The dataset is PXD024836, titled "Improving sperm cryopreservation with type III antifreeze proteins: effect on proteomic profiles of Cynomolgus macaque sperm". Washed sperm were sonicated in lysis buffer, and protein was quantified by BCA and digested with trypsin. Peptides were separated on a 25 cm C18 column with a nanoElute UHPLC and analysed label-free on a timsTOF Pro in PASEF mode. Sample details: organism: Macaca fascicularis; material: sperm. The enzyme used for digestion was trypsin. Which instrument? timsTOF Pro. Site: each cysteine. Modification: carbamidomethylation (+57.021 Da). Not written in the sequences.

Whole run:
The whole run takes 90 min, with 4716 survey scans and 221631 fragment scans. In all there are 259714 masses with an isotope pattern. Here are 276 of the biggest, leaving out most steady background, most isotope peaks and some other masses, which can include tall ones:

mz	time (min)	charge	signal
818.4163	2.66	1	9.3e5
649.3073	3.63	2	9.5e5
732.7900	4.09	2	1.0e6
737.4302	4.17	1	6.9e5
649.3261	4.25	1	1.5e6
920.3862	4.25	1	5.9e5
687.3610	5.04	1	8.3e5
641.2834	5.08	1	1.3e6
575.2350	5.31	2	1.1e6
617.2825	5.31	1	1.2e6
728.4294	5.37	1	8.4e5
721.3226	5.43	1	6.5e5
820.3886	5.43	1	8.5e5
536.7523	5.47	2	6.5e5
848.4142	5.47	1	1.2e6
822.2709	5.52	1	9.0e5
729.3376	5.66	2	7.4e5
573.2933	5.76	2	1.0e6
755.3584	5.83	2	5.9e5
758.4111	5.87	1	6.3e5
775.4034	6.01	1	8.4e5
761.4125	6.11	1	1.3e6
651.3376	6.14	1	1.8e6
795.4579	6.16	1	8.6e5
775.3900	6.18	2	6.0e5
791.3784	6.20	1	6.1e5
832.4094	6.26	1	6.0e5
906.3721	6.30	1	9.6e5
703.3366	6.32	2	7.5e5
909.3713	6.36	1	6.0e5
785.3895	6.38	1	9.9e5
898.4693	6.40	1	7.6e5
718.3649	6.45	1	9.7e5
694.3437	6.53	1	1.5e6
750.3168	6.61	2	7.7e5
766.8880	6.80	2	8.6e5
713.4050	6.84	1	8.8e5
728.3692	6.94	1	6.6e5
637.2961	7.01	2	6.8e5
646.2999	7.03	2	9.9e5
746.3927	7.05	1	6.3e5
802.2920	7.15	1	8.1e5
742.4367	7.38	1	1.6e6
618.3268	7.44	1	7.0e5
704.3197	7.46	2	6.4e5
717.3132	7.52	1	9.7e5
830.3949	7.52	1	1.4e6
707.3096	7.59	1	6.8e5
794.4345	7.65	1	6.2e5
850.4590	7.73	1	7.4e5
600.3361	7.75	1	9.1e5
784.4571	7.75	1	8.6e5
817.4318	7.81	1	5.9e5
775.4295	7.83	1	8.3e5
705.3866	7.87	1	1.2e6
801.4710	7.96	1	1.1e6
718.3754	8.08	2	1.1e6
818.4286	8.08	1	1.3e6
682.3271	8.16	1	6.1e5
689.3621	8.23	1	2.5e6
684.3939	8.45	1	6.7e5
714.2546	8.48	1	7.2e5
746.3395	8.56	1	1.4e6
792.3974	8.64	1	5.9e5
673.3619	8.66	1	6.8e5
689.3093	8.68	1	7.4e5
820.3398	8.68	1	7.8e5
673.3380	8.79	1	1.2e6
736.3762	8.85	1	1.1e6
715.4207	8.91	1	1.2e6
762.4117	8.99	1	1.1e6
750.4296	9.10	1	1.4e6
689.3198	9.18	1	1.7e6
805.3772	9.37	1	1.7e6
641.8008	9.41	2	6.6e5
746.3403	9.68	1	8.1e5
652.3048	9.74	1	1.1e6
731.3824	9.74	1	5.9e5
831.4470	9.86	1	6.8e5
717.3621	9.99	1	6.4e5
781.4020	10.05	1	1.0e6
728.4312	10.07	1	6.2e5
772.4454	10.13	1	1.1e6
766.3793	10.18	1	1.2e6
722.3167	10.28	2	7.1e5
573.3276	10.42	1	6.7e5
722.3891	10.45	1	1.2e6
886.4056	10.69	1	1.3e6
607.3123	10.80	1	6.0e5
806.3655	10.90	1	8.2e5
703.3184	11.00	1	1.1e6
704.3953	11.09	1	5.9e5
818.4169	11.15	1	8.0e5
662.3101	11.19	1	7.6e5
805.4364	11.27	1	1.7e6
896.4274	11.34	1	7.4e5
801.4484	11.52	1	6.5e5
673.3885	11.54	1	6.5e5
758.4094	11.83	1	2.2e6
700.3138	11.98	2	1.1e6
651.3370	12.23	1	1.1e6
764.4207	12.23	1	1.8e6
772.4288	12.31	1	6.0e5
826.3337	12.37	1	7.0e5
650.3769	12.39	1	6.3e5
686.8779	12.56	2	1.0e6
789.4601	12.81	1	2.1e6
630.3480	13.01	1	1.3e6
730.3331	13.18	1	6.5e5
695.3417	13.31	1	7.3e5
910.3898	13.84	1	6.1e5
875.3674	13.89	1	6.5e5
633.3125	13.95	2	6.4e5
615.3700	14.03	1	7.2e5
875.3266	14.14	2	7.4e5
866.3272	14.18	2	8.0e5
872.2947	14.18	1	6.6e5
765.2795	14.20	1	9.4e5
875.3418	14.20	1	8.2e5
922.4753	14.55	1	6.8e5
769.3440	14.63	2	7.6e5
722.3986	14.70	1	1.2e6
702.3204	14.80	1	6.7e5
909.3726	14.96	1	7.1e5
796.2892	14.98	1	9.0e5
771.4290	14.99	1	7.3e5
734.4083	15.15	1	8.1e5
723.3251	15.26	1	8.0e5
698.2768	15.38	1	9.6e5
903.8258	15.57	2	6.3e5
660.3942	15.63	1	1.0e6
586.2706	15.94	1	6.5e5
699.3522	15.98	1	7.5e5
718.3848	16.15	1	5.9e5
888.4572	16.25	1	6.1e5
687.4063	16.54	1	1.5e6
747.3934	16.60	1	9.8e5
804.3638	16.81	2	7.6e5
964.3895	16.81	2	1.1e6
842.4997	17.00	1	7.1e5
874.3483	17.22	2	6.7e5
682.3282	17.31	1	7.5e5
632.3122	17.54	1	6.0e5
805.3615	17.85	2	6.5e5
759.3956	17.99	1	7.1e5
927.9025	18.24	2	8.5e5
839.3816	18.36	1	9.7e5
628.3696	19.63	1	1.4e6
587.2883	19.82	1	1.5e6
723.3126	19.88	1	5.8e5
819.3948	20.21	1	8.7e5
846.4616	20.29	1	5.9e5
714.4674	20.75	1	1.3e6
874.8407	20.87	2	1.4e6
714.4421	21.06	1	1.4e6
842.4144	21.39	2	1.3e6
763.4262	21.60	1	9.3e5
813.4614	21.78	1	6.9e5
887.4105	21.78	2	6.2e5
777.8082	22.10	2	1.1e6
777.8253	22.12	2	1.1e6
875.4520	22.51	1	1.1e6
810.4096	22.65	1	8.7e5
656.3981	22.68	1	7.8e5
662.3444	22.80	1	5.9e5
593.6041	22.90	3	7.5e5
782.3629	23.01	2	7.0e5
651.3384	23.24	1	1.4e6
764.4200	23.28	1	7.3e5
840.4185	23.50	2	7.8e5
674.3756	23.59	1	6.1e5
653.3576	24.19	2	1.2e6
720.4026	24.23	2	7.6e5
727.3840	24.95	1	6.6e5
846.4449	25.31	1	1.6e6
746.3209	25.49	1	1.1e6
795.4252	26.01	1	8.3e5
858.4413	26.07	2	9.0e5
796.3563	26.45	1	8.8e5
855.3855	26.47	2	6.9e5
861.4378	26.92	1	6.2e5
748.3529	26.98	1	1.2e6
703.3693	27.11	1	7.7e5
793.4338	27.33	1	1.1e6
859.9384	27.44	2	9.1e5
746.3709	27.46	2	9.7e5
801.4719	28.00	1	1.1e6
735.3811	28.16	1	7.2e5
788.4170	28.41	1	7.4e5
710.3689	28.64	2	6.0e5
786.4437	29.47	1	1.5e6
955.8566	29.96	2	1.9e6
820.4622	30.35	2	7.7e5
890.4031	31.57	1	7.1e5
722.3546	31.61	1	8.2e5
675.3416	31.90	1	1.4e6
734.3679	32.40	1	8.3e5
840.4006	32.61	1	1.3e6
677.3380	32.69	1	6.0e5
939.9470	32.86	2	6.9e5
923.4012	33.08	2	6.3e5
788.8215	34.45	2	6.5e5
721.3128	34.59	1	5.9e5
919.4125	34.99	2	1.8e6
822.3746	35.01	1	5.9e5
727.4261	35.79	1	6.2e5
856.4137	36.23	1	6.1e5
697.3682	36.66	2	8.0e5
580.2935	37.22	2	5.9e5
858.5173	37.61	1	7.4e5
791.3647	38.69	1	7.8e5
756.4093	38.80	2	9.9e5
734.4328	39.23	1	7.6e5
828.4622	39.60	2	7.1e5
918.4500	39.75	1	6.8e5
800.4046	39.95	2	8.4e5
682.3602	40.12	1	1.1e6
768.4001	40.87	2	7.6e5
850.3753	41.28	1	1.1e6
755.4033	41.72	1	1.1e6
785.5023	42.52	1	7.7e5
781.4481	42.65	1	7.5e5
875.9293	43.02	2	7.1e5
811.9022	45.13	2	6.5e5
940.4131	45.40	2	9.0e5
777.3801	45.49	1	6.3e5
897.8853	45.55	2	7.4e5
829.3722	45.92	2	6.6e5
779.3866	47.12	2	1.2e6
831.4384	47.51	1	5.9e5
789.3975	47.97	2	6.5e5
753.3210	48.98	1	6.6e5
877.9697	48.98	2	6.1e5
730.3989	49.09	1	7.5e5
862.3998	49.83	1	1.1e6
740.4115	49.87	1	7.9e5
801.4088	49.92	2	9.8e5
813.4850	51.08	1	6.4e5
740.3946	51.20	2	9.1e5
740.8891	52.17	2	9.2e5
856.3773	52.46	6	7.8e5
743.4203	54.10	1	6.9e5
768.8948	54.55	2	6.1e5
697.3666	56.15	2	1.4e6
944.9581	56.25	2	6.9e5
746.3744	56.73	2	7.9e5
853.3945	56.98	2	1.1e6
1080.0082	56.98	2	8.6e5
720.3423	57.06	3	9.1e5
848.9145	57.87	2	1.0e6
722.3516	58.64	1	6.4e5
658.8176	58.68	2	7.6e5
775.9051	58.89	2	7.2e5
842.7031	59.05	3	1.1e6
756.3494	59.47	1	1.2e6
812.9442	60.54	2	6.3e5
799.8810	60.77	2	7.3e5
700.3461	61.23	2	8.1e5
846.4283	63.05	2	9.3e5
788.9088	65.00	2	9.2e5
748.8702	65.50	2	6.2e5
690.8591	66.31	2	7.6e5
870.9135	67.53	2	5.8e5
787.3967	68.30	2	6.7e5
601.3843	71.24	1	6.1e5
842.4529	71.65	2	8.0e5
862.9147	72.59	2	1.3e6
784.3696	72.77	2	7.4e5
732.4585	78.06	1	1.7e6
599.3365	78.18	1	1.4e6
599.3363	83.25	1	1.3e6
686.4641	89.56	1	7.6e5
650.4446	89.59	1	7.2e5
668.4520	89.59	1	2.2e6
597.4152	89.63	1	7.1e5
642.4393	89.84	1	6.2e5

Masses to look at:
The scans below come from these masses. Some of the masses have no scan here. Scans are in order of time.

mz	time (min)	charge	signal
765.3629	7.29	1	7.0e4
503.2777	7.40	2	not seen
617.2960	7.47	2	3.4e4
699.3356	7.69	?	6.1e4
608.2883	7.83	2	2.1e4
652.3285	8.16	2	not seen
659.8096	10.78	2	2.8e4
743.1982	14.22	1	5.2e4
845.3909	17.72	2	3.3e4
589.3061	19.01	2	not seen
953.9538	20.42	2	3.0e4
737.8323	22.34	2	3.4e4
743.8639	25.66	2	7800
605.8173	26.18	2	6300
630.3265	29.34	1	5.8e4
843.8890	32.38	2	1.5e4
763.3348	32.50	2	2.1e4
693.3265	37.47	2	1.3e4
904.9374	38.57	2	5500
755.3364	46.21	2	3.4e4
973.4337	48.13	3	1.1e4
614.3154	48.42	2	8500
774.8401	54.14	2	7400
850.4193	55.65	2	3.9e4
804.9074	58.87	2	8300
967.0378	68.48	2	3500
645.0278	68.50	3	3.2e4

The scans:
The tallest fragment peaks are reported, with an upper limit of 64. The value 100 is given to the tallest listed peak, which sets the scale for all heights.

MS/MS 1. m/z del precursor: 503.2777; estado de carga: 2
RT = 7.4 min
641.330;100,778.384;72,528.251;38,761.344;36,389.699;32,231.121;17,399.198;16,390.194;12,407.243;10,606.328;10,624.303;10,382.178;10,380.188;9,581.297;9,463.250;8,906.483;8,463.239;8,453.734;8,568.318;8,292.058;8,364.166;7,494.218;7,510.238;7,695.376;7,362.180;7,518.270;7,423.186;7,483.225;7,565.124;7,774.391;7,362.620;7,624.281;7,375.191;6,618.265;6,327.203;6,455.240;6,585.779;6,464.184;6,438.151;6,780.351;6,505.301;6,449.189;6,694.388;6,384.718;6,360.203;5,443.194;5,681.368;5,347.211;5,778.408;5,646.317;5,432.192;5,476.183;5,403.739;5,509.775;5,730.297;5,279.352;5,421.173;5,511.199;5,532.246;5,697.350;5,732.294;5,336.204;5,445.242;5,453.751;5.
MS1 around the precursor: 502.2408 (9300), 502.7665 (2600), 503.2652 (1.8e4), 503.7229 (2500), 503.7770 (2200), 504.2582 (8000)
Best hit: VKHLESHR (prob. 99%)
Peak assignments: 347.211 -> b3-H2O, 362.180 -> int HLE-H2O, 380.188 -> int HLE, 382.178 -> y3-NH3, 389.699 -> y6++, 445.242 -> y7-NH3++, 453.751 -> y7++, 510.238 -> y4-H2O, 528.251 -> y4, 624.303 -> y5-NH3, 641.330 -> y5, 694.388 -> b6, 778.384 -> y6, 906.483 -> y7

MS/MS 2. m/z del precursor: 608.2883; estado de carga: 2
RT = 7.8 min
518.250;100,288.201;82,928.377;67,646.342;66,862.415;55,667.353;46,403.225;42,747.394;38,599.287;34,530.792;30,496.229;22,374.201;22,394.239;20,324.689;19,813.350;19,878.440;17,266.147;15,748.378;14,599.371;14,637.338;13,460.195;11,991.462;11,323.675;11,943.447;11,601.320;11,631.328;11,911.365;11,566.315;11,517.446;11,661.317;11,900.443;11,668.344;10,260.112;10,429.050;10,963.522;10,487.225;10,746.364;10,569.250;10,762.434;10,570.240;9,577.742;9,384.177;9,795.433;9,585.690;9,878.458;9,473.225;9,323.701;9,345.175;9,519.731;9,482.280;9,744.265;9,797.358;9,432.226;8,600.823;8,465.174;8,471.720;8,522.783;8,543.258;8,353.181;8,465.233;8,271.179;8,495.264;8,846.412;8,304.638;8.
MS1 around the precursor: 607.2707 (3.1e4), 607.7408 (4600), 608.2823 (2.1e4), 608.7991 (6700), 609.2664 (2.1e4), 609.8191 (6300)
Best hit: (-18.01)-ELEDTKDDLR (prob. 70%) / none of these (prob. 30%)
Peak assignments: 288.201 -> y2, 323.675 -> y5++, 345.175 -> int DTK, 374.201 -> y6++, 403.225 -> y3, 460.195 -> int DTKD, 487.225 -> y8-H2O++, 496.229 -> y8++, 518.250 -> y4, 570.240 -> b5, 599.287 -> p-H2O++, 646.342 -> y5, 747.394 -> y6, 813.350 -> b7, 862.415 -> y7, 911.365 -> b8-NH3, 928.377 -> b8, 991.462 -> y8

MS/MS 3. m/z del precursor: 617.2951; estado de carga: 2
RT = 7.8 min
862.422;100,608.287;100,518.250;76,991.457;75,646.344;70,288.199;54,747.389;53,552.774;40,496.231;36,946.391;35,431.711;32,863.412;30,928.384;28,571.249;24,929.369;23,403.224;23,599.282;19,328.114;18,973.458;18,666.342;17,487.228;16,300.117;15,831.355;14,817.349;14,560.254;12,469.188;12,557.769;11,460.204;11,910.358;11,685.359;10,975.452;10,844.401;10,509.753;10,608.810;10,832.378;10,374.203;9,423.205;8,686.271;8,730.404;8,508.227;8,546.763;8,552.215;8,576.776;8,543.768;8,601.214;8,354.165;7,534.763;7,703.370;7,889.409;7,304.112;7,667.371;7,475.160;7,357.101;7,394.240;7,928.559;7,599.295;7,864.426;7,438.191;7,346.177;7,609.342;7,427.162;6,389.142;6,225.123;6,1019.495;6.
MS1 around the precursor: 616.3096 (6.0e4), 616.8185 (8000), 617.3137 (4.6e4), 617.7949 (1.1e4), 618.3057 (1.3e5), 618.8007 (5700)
Best hit: ELEDTKDDLR (prob. 99%)
Peak assignments: 225.123 -> b2-H2O, 288.199 -> y2, 354.165 -> b3-H2O, 374.203 -> y6++, 403.224 -> y3, 431.711 -> y7++, 469.188 -> b4-H2O, 487.228 -> y8-H2O++, 496.231 -> y8++, 518.250 -> y4, 543.768 -> y9-H2O++, 552.774 -> y9++, 608.287 -> p-H2O++, 646.344 -> y5, 747.389 -> y6, 831.355 -> b7, 844.401 -> y7-H2O, 862.422 -> y7, 928.384 -> b8-H2O, 929.369 -> b8-NH3, 946.391 -> b8, 991.457 -> y8

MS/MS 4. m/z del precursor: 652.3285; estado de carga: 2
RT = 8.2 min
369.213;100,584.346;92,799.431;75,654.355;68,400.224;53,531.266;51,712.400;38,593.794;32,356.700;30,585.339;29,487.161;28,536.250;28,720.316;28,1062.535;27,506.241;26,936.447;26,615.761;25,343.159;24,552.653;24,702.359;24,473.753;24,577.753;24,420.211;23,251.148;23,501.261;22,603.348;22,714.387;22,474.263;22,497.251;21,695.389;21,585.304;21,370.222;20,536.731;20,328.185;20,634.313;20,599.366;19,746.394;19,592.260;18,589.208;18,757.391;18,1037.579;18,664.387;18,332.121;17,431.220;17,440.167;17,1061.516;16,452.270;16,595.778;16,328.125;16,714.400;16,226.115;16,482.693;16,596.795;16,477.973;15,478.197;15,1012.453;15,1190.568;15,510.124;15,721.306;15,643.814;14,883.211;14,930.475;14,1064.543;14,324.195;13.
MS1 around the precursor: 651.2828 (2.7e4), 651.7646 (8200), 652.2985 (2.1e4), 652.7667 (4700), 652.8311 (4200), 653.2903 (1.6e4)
Best hit: IEDFSQSKPPR (prob. 99%)
Peak assignments: 356.700 -> y6++, 369.213 -> y3, 400.224 -> y7++, 431.220 -> int SQSK, 473.753 -> y8++, 531.266 -> y9++, 584.346 -> y5, 592.260 -> b5, 595.778 -> y10++, 643.814 -> p-NH3++, 695.389 -> y6-NH3, 712.400 -> y6, 720.316 -> b6, 799.431 -> y7, 1061.516 -> y9, 1190.568 -> y10

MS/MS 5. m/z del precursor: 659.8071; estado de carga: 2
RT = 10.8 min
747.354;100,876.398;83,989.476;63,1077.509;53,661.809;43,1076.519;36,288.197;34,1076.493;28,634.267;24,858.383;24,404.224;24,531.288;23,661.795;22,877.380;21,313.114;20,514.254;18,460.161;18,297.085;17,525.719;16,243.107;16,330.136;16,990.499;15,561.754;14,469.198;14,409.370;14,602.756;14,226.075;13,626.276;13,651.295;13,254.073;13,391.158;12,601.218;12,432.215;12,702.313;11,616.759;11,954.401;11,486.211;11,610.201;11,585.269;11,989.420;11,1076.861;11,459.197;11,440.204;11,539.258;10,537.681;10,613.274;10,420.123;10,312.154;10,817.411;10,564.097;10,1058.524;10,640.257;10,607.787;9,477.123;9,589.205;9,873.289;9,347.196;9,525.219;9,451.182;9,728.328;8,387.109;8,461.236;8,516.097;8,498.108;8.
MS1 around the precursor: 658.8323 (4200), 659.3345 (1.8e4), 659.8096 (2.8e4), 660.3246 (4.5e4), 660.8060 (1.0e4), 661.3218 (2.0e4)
Best hit: NQSLESEQDLR (prob. 99%)
Peak assignments: 243.107 -> b2, 288.197 -> y2, 313.114 -> b3-NH3, 330.136 -> b3, 460.161 -> int SEQD, 514.254 -> y4-NH3, 531.288 -> y4, 651.295 -> p-NH3++, 747.354 -> y6, 858.383 -> y7-H2O, 876.398 -> y7, 989.476 -> y8, 1058.524 -> y9-H2O, 1076.519 -> y9

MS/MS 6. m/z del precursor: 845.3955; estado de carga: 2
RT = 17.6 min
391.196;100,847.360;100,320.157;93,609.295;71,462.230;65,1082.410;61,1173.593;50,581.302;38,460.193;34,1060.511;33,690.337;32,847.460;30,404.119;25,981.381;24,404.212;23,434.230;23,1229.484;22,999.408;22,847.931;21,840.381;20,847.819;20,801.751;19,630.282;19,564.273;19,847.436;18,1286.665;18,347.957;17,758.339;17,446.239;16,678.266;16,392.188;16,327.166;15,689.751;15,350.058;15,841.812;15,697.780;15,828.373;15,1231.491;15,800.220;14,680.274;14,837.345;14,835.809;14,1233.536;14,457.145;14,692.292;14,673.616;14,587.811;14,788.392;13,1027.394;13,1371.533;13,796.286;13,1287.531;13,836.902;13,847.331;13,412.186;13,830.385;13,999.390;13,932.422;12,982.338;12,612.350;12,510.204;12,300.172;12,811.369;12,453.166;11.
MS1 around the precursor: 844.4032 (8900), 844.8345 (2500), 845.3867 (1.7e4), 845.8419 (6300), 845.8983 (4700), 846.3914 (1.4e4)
Best hit: DCQILQSGVECRPK (prob. 90%)
Peak assignments: 404.119 -> b3, 630.282 -> b5, 758.339 -> b6, 788.392 -> y6, 1060.511 -> y9, 1173.593 -> y10, 1286.665 -> y11

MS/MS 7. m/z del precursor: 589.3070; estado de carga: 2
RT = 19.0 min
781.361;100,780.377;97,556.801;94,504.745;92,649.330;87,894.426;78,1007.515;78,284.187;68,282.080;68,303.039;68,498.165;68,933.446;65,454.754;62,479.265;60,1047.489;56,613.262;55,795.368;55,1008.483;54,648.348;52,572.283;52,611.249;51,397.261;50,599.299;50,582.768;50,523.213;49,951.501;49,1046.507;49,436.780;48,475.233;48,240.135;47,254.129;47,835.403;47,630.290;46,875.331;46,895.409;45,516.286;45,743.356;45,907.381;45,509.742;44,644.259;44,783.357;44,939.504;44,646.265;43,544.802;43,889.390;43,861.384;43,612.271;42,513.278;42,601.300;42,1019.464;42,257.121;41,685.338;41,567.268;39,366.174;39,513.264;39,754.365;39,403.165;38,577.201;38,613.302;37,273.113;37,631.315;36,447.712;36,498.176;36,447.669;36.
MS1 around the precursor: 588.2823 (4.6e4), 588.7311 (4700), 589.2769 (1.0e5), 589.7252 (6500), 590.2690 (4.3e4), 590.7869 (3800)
Best hit: GIINMHDLHK (prob. 98%)
Peak assignments: 397.261 -> y3, 447.712 -> y7++, 631.315 -> y5-H2O, 649.330 -> y5, 780.377 -> y6, 781.361 -> b7, 894.426 -> y7, 1007.515 -> y8

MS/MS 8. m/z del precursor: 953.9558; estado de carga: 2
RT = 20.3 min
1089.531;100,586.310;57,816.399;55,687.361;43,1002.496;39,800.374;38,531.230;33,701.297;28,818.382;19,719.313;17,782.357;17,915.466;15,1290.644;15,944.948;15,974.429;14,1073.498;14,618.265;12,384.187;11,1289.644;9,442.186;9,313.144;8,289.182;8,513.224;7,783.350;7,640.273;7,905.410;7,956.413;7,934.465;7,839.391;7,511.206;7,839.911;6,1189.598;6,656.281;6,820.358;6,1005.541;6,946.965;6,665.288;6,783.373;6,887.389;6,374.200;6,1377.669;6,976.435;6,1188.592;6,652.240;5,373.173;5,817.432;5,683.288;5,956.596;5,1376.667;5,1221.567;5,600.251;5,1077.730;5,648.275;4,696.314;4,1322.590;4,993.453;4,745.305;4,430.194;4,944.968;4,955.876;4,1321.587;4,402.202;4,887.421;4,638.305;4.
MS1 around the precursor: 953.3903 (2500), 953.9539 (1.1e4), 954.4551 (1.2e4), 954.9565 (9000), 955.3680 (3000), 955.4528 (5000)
Best hit: ASATAESTVSSVETPEAAAK (prob. 99%)
Peak assignments: 289.182 -> y3, 313.144 -> b4-H2O, 384.187 -> b5-H2O, 513.224 -> b6-H2O, 531.230 -> b6, 586.310 -> y6, 600.251 -> b7-H2O, 618.265 -> b7, 687.361 -> y7, 701.297 -> b8-H2O, 719.313 -> b8, 800.374 -> b9-H2O, 816.399 -> y8, 818.382 -> b9, 839.391 -> y17++, 887.389 -> b10-H2O, 905.410 -> b10, 915.466 -> y9, 944.948 -> p-H2O++, 974.429 -> b11-H2O, 1002.496 -> y10, 1073.498 -> b12-H2O, 1089.531 -> y11, 1188.592 -> y12, 1189.598 -> y12 13C, 1289.644 -> y13, 1321.587 -> b14, 1322.590 -> b14 13C, 1376.667 -> y14, 1377.669 -> y14 13C

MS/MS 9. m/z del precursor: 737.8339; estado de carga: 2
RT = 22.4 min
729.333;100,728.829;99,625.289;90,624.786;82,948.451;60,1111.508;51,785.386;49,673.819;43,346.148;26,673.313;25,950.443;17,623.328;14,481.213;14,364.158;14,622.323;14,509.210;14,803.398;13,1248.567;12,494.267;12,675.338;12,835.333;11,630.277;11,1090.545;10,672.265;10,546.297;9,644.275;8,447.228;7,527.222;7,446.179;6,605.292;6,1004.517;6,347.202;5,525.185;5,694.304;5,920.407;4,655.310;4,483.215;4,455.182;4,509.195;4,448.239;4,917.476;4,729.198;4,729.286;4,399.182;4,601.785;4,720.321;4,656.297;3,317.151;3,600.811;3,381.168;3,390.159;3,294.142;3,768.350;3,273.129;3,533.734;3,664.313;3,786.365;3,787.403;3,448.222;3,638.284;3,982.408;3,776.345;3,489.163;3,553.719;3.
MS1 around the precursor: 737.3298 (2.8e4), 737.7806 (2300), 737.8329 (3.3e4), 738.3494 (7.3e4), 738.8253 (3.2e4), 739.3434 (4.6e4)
Best hit: EPHYYYQFTAR (prob. 99%)
Peak assignments: 346.148 -> b3-H2O, 347.202 -> y3, 364.158 -> b3, 494.267 -> y4, 509.210 -> b4-H2O, 527.222 -> b4, 605.292 -> y5-NH3, 622.323 -> y5, 624.786 -> y9++, 625.289 -> y9++ 13C, 664.313 -> y10-H2O++, 672.265 -> b5-H2O, 673.313 -> y10++, 728.829 -> p-H2O++, 729.333 -> p-H2O++ 13C, 785.386 -> y6, 835.333 -> b6-H2O, 948.451 -> y7, 1111.508 -> y8, 1248.567 -> y9

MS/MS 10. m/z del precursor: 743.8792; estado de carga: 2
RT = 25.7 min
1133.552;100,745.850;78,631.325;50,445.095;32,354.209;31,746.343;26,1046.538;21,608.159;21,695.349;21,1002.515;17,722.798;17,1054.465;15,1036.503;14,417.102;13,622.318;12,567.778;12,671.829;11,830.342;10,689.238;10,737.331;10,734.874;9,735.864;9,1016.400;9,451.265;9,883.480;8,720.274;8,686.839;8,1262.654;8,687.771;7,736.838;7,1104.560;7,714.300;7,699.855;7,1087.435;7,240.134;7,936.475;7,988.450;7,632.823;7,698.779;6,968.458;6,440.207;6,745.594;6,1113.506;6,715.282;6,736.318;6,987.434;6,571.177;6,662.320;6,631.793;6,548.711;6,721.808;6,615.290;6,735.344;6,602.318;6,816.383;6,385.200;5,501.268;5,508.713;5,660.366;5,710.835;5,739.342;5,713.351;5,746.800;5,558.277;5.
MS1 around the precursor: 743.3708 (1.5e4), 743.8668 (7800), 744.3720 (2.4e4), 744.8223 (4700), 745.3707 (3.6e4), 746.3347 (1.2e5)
Best hit: PQKPSGGTSICGGLK (prob. 75%) / none of these (prob. 25%)
Peak assignments: 354.209 -> b3, 451.265 -> b4, 558.277 -> y12-H2O++, 622.318 -> y13-H2O++, 631.325 -> y13++, 662.320 -> b14-NH3++, 686.839 -> y14-NH3++, 695.349 -> y14++, 734.874 -> p-H2O++, 936.475 -> b10-NH3, 1036.503 -> y11, 1113.506 -> b11, 1133.552 -> y12

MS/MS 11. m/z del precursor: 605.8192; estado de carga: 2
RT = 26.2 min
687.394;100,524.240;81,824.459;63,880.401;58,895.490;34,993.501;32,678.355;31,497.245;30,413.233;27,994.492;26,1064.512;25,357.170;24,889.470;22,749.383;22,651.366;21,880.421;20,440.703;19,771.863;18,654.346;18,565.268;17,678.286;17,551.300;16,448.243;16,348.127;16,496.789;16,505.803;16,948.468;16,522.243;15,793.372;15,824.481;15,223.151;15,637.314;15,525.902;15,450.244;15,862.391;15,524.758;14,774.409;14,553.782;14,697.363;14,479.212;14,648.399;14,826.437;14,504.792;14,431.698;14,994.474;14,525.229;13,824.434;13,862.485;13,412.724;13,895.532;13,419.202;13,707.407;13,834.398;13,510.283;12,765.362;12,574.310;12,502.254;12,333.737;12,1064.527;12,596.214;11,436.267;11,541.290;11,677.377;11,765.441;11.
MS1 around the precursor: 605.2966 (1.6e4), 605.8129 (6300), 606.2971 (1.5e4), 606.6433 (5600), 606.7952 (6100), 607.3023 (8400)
Best hit: SDLAHLQDLAK (prob. 99%)
Peak assignments: 357.170 -> int LQD, 412.724 -> y7++, 431.698 -> b8-H2O++, 440.703 -> b8++, 448.243 -> y8++, 450.244 -> int AHLQ, 497.245 -> b9++, 504.792 -> y9++, 524.240 -> b5, 553.782 -> y10-NH3++, 574.310 -> y5, 637.314 -> b6, 687.394 -> y6, 824.459 -> y7, 862.391 -> b8-H2O, 880.421 -> b8, 895.490 -> y8, 993.501 -> b9, 1064.527 -> b10

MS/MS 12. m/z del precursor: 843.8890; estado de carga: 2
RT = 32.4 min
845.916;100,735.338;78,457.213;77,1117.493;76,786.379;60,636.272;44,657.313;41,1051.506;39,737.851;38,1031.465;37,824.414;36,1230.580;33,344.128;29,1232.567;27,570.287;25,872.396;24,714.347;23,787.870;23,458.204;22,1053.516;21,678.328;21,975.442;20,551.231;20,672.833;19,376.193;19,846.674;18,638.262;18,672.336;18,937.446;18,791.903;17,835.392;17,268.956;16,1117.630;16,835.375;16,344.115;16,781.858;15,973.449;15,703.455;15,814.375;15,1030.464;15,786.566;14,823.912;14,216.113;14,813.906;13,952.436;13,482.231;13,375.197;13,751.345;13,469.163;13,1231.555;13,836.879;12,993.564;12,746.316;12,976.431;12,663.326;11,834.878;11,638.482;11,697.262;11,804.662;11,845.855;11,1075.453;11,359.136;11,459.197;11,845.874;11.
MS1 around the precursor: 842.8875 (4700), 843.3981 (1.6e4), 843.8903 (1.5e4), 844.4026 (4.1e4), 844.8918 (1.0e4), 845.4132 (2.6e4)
Best hit: DPMLLSGTHVMEGSGR (prob. 99%)
Peak assignments: 344.128 -> b3, 376.193 -> y4, 457.213 -> b4, 570.287 -> b5, 636.272 -> y6, 657.313 -> b6, 663.326 -> y13-H2O++, 672.336 -> y13++, 672.833 -> y13++ 13C, 714.347 -> b7, 735.338 -> y7, 737.851 -> y14++, 786.379 -> y15++, 834.878 -> p-H2O++, 835.375 -> p-H2O++ 13C, 835.392 -> p-NH3++, 872.396 -> y8, 952.436 -> b9, 973.449 -> y9, 1030.464 -> y10, 1051.506 -> b10, 1117.493 -> y11, 1230.580 -> y12

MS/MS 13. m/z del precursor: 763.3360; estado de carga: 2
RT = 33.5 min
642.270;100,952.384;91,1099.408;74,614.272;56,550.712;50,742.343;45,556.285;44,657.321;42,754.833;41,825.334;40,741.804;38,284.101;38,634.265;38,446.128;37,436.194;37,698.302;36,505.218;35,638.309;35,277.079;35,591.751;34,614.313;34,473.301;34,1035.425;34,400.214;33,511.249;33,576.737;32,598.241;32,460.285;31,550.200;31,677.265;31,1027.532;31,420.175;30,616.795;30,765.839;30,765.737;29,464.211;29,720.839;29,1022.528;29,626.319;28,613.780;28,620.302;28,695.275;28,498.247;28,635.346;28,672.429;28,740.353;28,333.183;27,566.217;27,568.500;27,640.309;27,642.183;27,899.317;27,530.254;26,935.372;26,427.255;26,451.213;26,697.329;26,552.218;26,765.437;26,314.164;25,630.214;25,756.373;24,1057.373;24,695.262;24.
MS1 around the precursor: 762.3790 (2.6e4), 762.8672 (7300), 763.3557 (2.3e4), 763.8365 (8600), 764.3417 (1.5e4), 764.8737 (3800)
Best hit: ELALM(+15.99)EQEMMER (prob. 90%)
Peak assignments: 314.164 -> b3, 427.255 -> b4, 550.200 -> y8++, 556.285 -> b5-H2O, 598.241 -> y9-NH3++, 642.270 -> y10++, 677.265 -> y5-H2O, 695.275 -> y5, 754.833 -> p-NH3++, 935.372 -> y7-NH3, 952.384 -> y7, 1099.408 -> y8

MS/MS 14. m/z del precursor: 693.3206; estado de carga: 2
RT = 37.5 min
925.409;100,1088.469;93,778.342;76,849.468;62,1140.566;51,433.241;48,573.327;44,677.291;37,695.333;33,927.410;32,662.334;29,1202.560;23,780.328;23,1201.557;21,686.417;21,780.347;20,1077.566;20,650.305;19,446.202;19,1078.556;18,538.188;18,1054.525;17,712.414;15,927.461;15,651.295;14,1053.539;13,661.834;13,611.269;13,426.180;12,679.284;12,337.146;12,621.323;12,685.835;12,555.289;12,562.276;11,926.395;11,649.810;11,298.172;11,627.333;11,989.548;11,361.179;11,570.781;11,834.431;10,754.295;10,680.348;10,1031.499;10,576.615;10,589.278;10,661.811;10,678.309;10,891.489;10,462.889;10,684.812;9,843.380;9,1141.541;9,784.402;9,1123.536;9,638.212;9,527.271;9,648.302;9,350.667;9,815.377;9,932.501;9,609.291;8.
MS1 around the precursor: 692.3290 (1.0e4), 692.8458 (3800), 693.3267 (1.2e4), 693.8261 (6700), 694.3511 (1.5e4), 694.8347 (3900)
Best hit: SPLYFTDCNLR (prob. 50%) / SPIYFTDCNLR (prob. 50%)
Peak assignments for the first candidate: 298.172 -> b3, 562.276 -> y4, 649.810 -> y10++, 677.291 -> y5, 684.812 -> p-NH3++, 778.342 -> y6, 925.409 -> y7, 1088.469 -> y8, 1201.557 -> y9, 1202.560 -> y9 13C

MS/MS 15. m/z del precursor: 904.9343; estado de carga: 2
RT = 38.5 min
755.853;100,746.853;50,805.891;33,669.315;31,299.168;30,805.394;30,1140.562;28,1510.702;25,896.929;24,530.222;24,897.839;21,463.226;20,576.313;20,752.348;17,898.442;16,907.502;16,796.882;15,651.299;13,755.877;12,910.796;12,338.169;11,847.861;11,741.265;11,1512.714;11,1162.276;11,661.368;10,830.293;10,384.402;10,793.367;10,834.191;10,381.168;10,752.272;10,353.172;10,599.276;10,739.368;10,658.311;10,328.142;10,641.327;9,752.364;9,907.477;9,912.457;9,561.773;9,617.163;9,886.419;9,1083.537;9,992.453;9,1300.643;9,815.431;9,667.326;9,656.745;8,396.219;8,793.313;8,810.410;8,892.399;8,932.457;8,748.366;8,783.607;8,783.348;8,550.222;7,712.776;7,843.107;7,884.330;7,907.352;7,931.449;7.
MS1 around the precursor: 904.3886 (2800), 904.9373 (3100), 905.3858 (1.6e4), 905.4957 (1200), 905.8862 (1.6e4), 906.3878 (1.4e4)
Best hit: AQVPDSAGTATAYLCGVK (prob. 99%)
Peak assignments: 299.168 -> b3, 396.219 -> b4, 463.226 -> y4, 561.773 -> y11-H2O++, 576.313 -> y5, 651.299 -> b7-H2O, 669.315 -> b7, 739.368 -> y6, 746.853 -> y15-H2O++, 755.853 -> y15++, 793.367 -> y7-NH3, 796.882 -> y16-NH3++, 805.394 -> y16++, 805.891 -> y16++ 13C, 810.410 -> y7, 1083.537 -> y10, 1140.562 -> y11, 1510.702 -> y15

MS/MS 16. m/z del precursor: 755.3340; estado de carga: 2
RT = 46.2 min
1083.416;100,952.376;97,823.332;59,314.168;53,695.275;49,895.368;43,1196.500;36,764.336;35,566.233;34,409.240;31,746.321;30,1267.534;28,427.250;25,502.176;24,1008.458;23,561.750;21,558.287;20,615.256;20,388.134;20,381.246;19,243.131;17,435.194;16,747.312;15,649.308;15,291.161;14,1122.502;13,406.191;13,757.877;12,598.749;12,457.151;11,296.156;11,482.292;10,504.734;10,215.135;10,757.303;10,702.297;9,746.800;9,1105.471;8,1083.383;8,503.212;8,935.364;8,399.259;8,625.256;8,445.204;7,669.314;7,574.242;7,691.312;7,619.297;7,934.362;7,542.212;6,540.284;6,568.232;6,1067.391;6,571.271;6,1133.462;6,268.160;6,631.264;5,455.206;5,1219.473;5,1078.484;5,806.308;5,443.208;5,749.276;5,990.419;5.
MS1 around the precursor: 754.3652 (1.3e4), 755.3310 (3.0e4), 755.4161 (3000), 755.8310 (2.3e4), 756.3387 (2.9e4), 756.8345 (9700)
Against scan 13, the neutral mass is about 16.00 Da lighter. Recurring here: that scan's b3, b4, y5 and y7. Moved by the same mass: that scan's y8 to 1083.416.
Best hit: ELALMEQEMMER (prob. 99%)
Peak assignments: 215.135 -> a2, 243.131 -> b2, 296.156 -> b3-H2O, 314.168 -> b3, 409.240 -> b4-H2O, 427.250 -> b4, 435.194 -> y3, 445.204 -> int ALME, 540.284 -> b5-H2O, 542.212 -> y8++, 558.287 -> b5, 566.233 -> y4, 598.749 -> y9++, 625.256 -> y10-H2O++, 669.314 -> b6-H2O, 695.275 -> y5, 746.321 -> p-H2O++, 806.308 -> y6-NH3, 823.332 -> y6, 934.362 -> y7-H2O, 935.364 -> y7-NH3, 952.376 -> y7, 1083.416 -> y8, 1196.500 -> y9, 1267.534 -> y10

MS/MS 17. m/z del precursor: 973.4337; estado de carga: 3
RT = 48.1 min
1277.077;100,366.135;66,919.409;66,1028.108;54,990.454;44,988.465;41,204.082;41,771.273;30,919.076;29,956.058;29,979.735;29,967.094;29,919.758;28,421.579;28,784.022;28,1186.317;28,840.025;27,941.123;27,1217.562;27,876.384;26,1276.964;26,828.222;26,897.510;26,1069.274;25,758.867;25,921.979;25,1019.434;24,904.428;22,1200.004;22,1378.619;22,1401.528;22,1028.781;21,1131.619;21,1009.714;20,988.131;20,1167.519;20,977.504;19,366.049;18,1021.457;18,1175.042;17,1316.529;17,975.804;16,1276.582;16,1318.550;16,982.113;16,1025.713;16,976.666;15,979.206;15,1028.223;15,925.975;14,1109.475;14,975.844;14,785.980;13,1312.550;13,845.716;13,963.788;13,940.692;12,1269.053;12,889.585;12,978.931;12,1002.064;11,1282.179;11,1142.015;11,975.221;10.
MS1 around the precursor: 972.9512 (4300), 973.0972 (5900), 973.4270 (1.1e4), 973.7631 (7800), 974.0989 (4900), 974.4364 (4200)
Best hit: no peptide assigned

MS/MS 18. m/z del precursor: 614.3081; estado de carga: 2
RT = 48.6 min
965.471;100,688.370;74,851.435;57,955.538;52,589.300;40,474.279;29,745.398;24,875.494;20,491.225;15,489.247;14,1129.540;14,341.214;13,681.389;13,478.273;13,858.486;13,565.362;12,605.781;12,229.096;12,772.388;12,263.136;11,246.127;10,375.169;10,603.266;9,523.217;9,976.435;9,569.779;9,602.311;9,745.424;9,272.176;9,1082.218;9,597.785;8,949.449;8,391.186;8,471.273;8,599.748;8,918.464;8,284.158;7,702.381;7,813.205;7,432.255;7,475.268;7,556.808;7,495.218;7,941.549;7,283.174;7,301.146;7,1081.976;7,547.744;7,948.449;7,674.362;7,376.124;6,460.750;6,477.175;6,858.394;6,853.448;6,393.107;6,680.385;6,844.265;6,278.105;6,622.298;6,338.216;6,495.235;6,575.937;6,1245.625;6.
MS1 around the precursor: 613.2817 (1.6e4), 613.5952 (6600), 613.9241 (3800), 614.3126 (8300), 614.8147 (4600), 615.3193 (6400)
Best hit: VYNYVDWIR (prob. 99%)
Peak assignments: 263.136 -> b2, 474.279 -> y3, 523.217 -> b4-NH3, 589.300 -> y4, 605.781 -> p-NH3++, 688.370 -> y5, 851.435 -> y6, 948.449 -> y7-NH3, 965.471 -> y7

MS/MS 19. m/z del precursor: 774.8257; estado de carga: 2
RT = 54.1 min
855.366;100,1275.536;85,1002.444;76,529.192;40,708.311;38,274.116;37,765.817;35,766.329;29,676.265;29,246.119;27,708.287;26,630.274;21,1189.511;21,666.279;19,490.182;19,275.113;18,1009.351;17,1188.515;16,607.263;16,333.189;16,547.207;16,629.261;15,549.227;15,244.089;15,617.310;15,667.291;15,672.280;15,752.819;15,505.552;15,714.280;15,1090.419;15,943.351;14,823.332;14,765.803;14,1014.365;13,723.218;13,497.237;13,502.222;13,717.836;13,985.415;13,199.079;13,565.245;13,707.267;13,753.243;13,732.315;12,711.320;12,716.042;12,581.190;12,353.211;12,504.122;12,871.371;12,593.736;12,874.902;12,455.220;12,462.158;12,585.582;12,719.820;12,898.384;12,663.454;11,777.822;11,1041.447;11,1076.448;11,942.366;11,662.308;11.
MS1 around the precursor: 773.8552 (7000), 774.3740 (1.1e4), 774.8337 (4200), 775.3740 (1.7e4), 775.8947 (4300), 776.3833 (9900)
Best hit: SWSGEFFTCNWK (prob. 99%)
Peak assignments: 246.119 -> a2, 274.116 -> b2, 333.189 -> y2, 529.192 -> b5-H2O, 547.207 -> b5, 607.263 -> y4, 629.261 -> y10-H2O++, 676.265 -> b6-H2O, 708.311 -> y5, 765.817 -> p-H2O++, 766.329 -> p-NH3++, 823.332 -> b7-H2O, 855.366 -> y6, 985.415 -> y7-NH3, 1002.444 -> y7, 1188.515 -> y9, 1189.511 -> y9 13C, 1275.536 -> y10

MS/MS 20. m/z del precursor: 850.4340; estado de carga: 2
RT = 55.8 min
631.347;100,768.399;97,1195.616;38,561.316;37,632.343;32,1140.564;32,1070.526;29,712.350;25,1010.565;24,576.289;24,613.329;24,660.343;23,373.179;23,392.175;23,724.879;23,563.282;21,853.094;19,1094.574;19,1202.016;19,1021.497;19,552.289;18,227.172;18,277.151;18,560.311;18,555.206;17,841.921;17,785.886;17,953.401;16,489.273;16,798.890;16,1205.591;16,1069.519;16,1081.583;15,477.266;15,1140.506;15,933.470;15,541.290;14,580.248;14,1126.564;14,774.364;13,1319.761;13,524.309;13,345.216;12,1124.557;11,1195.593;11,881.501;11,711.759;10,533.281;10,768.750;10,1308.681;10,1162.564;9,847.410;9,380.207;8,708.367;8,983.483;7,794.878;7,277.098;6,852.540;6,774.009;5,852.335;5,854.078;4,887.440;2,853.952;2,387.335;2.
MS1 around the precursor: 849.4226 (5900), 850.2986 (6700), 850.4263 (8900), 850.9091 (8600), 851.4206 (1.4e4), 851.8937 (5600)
Best hit: LYDLADQLHAAVGASR (prob. 99%)
Peak assignments: 277.151 -> b2, 373.179 -> y4-NH3, 392.175 -> b3, 489.273 -> y5, 560.311 -> y6, 576.289 -> b5, 613.329 -> y7-H2O, 631.347 -> y7, 712.350 -> y14++, 768.399 -> y8, 841.921 -> p-NH3++, 881.501 -> y9, 1069.519 -> b9, 1124.557 -> y11, 1140.564 -> b10, 1195.616 -> y12, 1308.681 -> y13

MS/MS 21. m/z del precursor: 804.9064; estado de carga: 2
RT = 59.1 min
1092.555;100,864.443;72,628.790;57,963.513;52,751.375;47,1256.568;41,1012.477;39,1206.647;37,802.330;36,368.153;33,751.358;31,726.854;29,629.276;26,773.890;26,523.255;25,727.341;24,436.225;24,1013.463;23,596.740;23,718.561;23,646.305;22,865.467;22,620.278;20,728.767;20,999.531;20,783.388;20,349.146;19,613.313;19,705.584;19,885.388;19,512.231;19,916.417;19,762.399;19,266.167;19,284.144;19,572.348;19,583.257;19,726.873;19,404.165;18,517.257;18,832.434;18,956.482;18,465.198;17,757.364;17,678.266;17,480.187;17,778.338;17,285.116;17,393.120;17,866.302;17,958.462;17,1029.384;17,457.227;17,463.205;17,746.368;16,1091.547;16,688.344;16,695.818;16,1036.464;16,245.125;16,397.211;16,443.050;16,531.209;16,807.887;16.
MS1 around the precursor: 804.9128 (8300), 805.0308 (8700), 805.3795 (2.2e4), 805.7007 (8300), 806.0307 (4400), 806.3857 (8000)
Best hit: SNTTLEVIDLSFNR (prob. 90%)
Peak assignments: 285.116 -> b3-H2O, 349.146 -> int SFN, 404.165 -> b4, 436.225 -> y3, 457.227 -> int EVID, 517.257 -> b5, 523.255 -> y4, 629.276 -> b6-NH3, 646.305 -> b6, 727.341 -> b7-H2O, 751.375 -> y6, 864.443 -> y7, 963.513 -> y8, 1092.555 -> y9

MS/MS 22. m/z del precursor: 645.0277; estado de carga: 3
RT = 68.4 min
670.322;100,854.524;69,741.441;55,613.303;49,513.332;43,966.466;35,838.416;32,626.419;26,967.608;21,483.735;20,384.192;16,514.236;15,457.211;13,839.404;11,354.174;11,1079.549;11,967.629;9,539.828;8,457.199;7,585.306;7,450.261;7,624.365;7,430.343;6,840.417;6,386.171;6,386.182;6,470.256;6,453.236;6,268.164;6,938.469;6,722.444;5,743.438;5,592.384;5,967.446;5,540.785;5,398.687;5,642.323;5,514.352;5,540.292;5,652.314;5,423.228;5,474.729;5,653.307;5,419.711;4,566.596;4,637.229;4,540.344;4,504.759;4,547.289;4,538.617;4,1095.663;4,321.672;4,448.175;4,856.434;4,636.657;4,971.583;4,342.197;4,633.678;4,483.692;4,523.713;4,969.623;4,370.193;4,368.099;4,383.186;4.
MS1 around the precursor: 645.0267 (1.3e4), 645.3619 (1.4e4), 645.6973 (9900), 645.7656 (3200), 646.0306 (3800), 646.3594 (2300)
Best hit: THFAGVGPAQLLDLPLGVK (prob. 99%)
Peak assignments: 268.164 -> int PLG, 342.197 -> int LLD, 354.174 -> int GPAQ, 384.192 -> b8++, 386.182 -> b3, 419.711 -> b9++, 457.211 -> b4, 470.256 -> int QLLD, 474.729 -> b10-H2O++, 483.735 -> b10++, 513.332 -> y5, 514.236 -> b5, 539.828 -> y10-NH3++, 585.306 -> a6, 613.303 -> b6, 626.419 -> y6, 652.314 -> b7-H2O, 670.322 -> b7, 741.441 -> y7, 838.416 -> b9, 854.524 -> y8, 938.469 -> a10, 966.466 -> b10, 967.608 -> y9, 1079.549 -> b11, 1095.663 -> y10

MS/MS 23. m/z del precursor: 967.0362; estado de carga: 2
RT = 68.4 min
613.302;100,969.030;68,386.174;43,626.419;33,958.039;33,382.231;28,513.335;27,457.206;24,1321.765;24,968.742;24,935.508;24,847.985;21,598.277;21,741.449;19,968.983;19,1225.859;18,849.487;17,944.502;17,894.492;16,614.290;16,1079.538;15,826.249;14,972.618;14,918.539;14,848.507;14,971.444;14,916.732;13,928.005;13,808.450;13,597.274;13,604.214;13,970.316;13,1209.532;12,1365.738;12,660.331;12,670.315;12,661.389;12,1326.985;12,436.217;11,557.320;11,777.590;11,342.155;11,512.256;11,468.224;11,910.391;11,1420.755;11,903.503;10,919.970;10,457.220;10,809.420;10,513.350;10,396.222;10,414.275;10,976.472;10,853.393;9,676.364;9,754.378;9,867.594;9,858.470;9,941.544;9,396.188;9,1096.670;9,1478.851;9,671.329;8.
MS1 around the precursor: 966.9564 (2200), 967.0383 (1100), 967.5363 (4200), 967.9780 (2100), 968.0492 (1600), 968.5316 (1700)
Same neutral mass as scan 22, in a different charge state and at about the same time. Shared peaks include that scan's b3, b4, b6, b7, b11, y5, y6 and y7.
Best hit: THFAGVGPAQLLDLPLGVK (prob. 90%)
Peak assignments: 386.174 -> b3, 457.220 -> b4, 513.335 -> y5, 613.302 -> b6, 626.419 -> y6, 670.315 -> b7, 741.449 -> y7, 847.985 -> y17++, 958.039 -> p-H2O++, 1079.538 -> b11, 1420.755 -> b14

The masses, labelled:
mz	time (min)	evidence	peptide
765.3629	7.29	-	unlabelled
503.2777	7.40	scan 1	VKHLESHR
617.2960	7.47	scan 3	ELEDTKDDLR
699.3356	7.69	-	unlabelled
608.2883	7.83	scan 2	(-18.01)-ELEDTKDDLR (uncertain)
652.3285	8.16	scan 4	IEDFSQSKPPR
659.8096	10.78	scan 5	NQSLESEQDLR
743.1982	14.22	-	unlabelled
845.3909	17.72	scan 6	DCQILQSGVECRPK
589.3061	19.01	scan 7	GIINMHDLHK
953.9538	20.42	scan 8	ASATAESTVSSVETPEAAAK
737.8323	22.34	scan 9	EPHYYYQFTAR
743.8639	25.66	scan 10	PQKPSGGTSICGGLK (uncertain)
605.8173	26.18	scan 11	SDLAHLQDLAK
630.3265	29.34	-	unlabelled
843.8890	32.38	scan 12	DPMLLSGTHVMEGSGR
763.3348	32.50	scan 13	ELALM(+15.99)EQEMMER
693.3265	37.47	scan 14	SPLYFTDCNLR (I or L uncertain)
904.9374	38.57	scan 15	AQVPDSAGTATAYLCGVK
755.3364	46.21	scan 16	ELALMEQEMMER
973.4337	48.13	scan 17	unlabelled
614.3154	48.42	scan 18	VYNYVDWIR
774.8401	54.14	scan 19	SWSGEFFTCNWK
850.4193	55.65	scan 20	LYDLADQLHAAVGASR
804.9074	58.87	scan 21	SNTTLEVIDLSFNR
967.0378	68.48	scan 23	THFAGVGPAQLLDLPLGVK
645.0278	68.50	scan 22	THFAGVGPAQLLDLPLGVK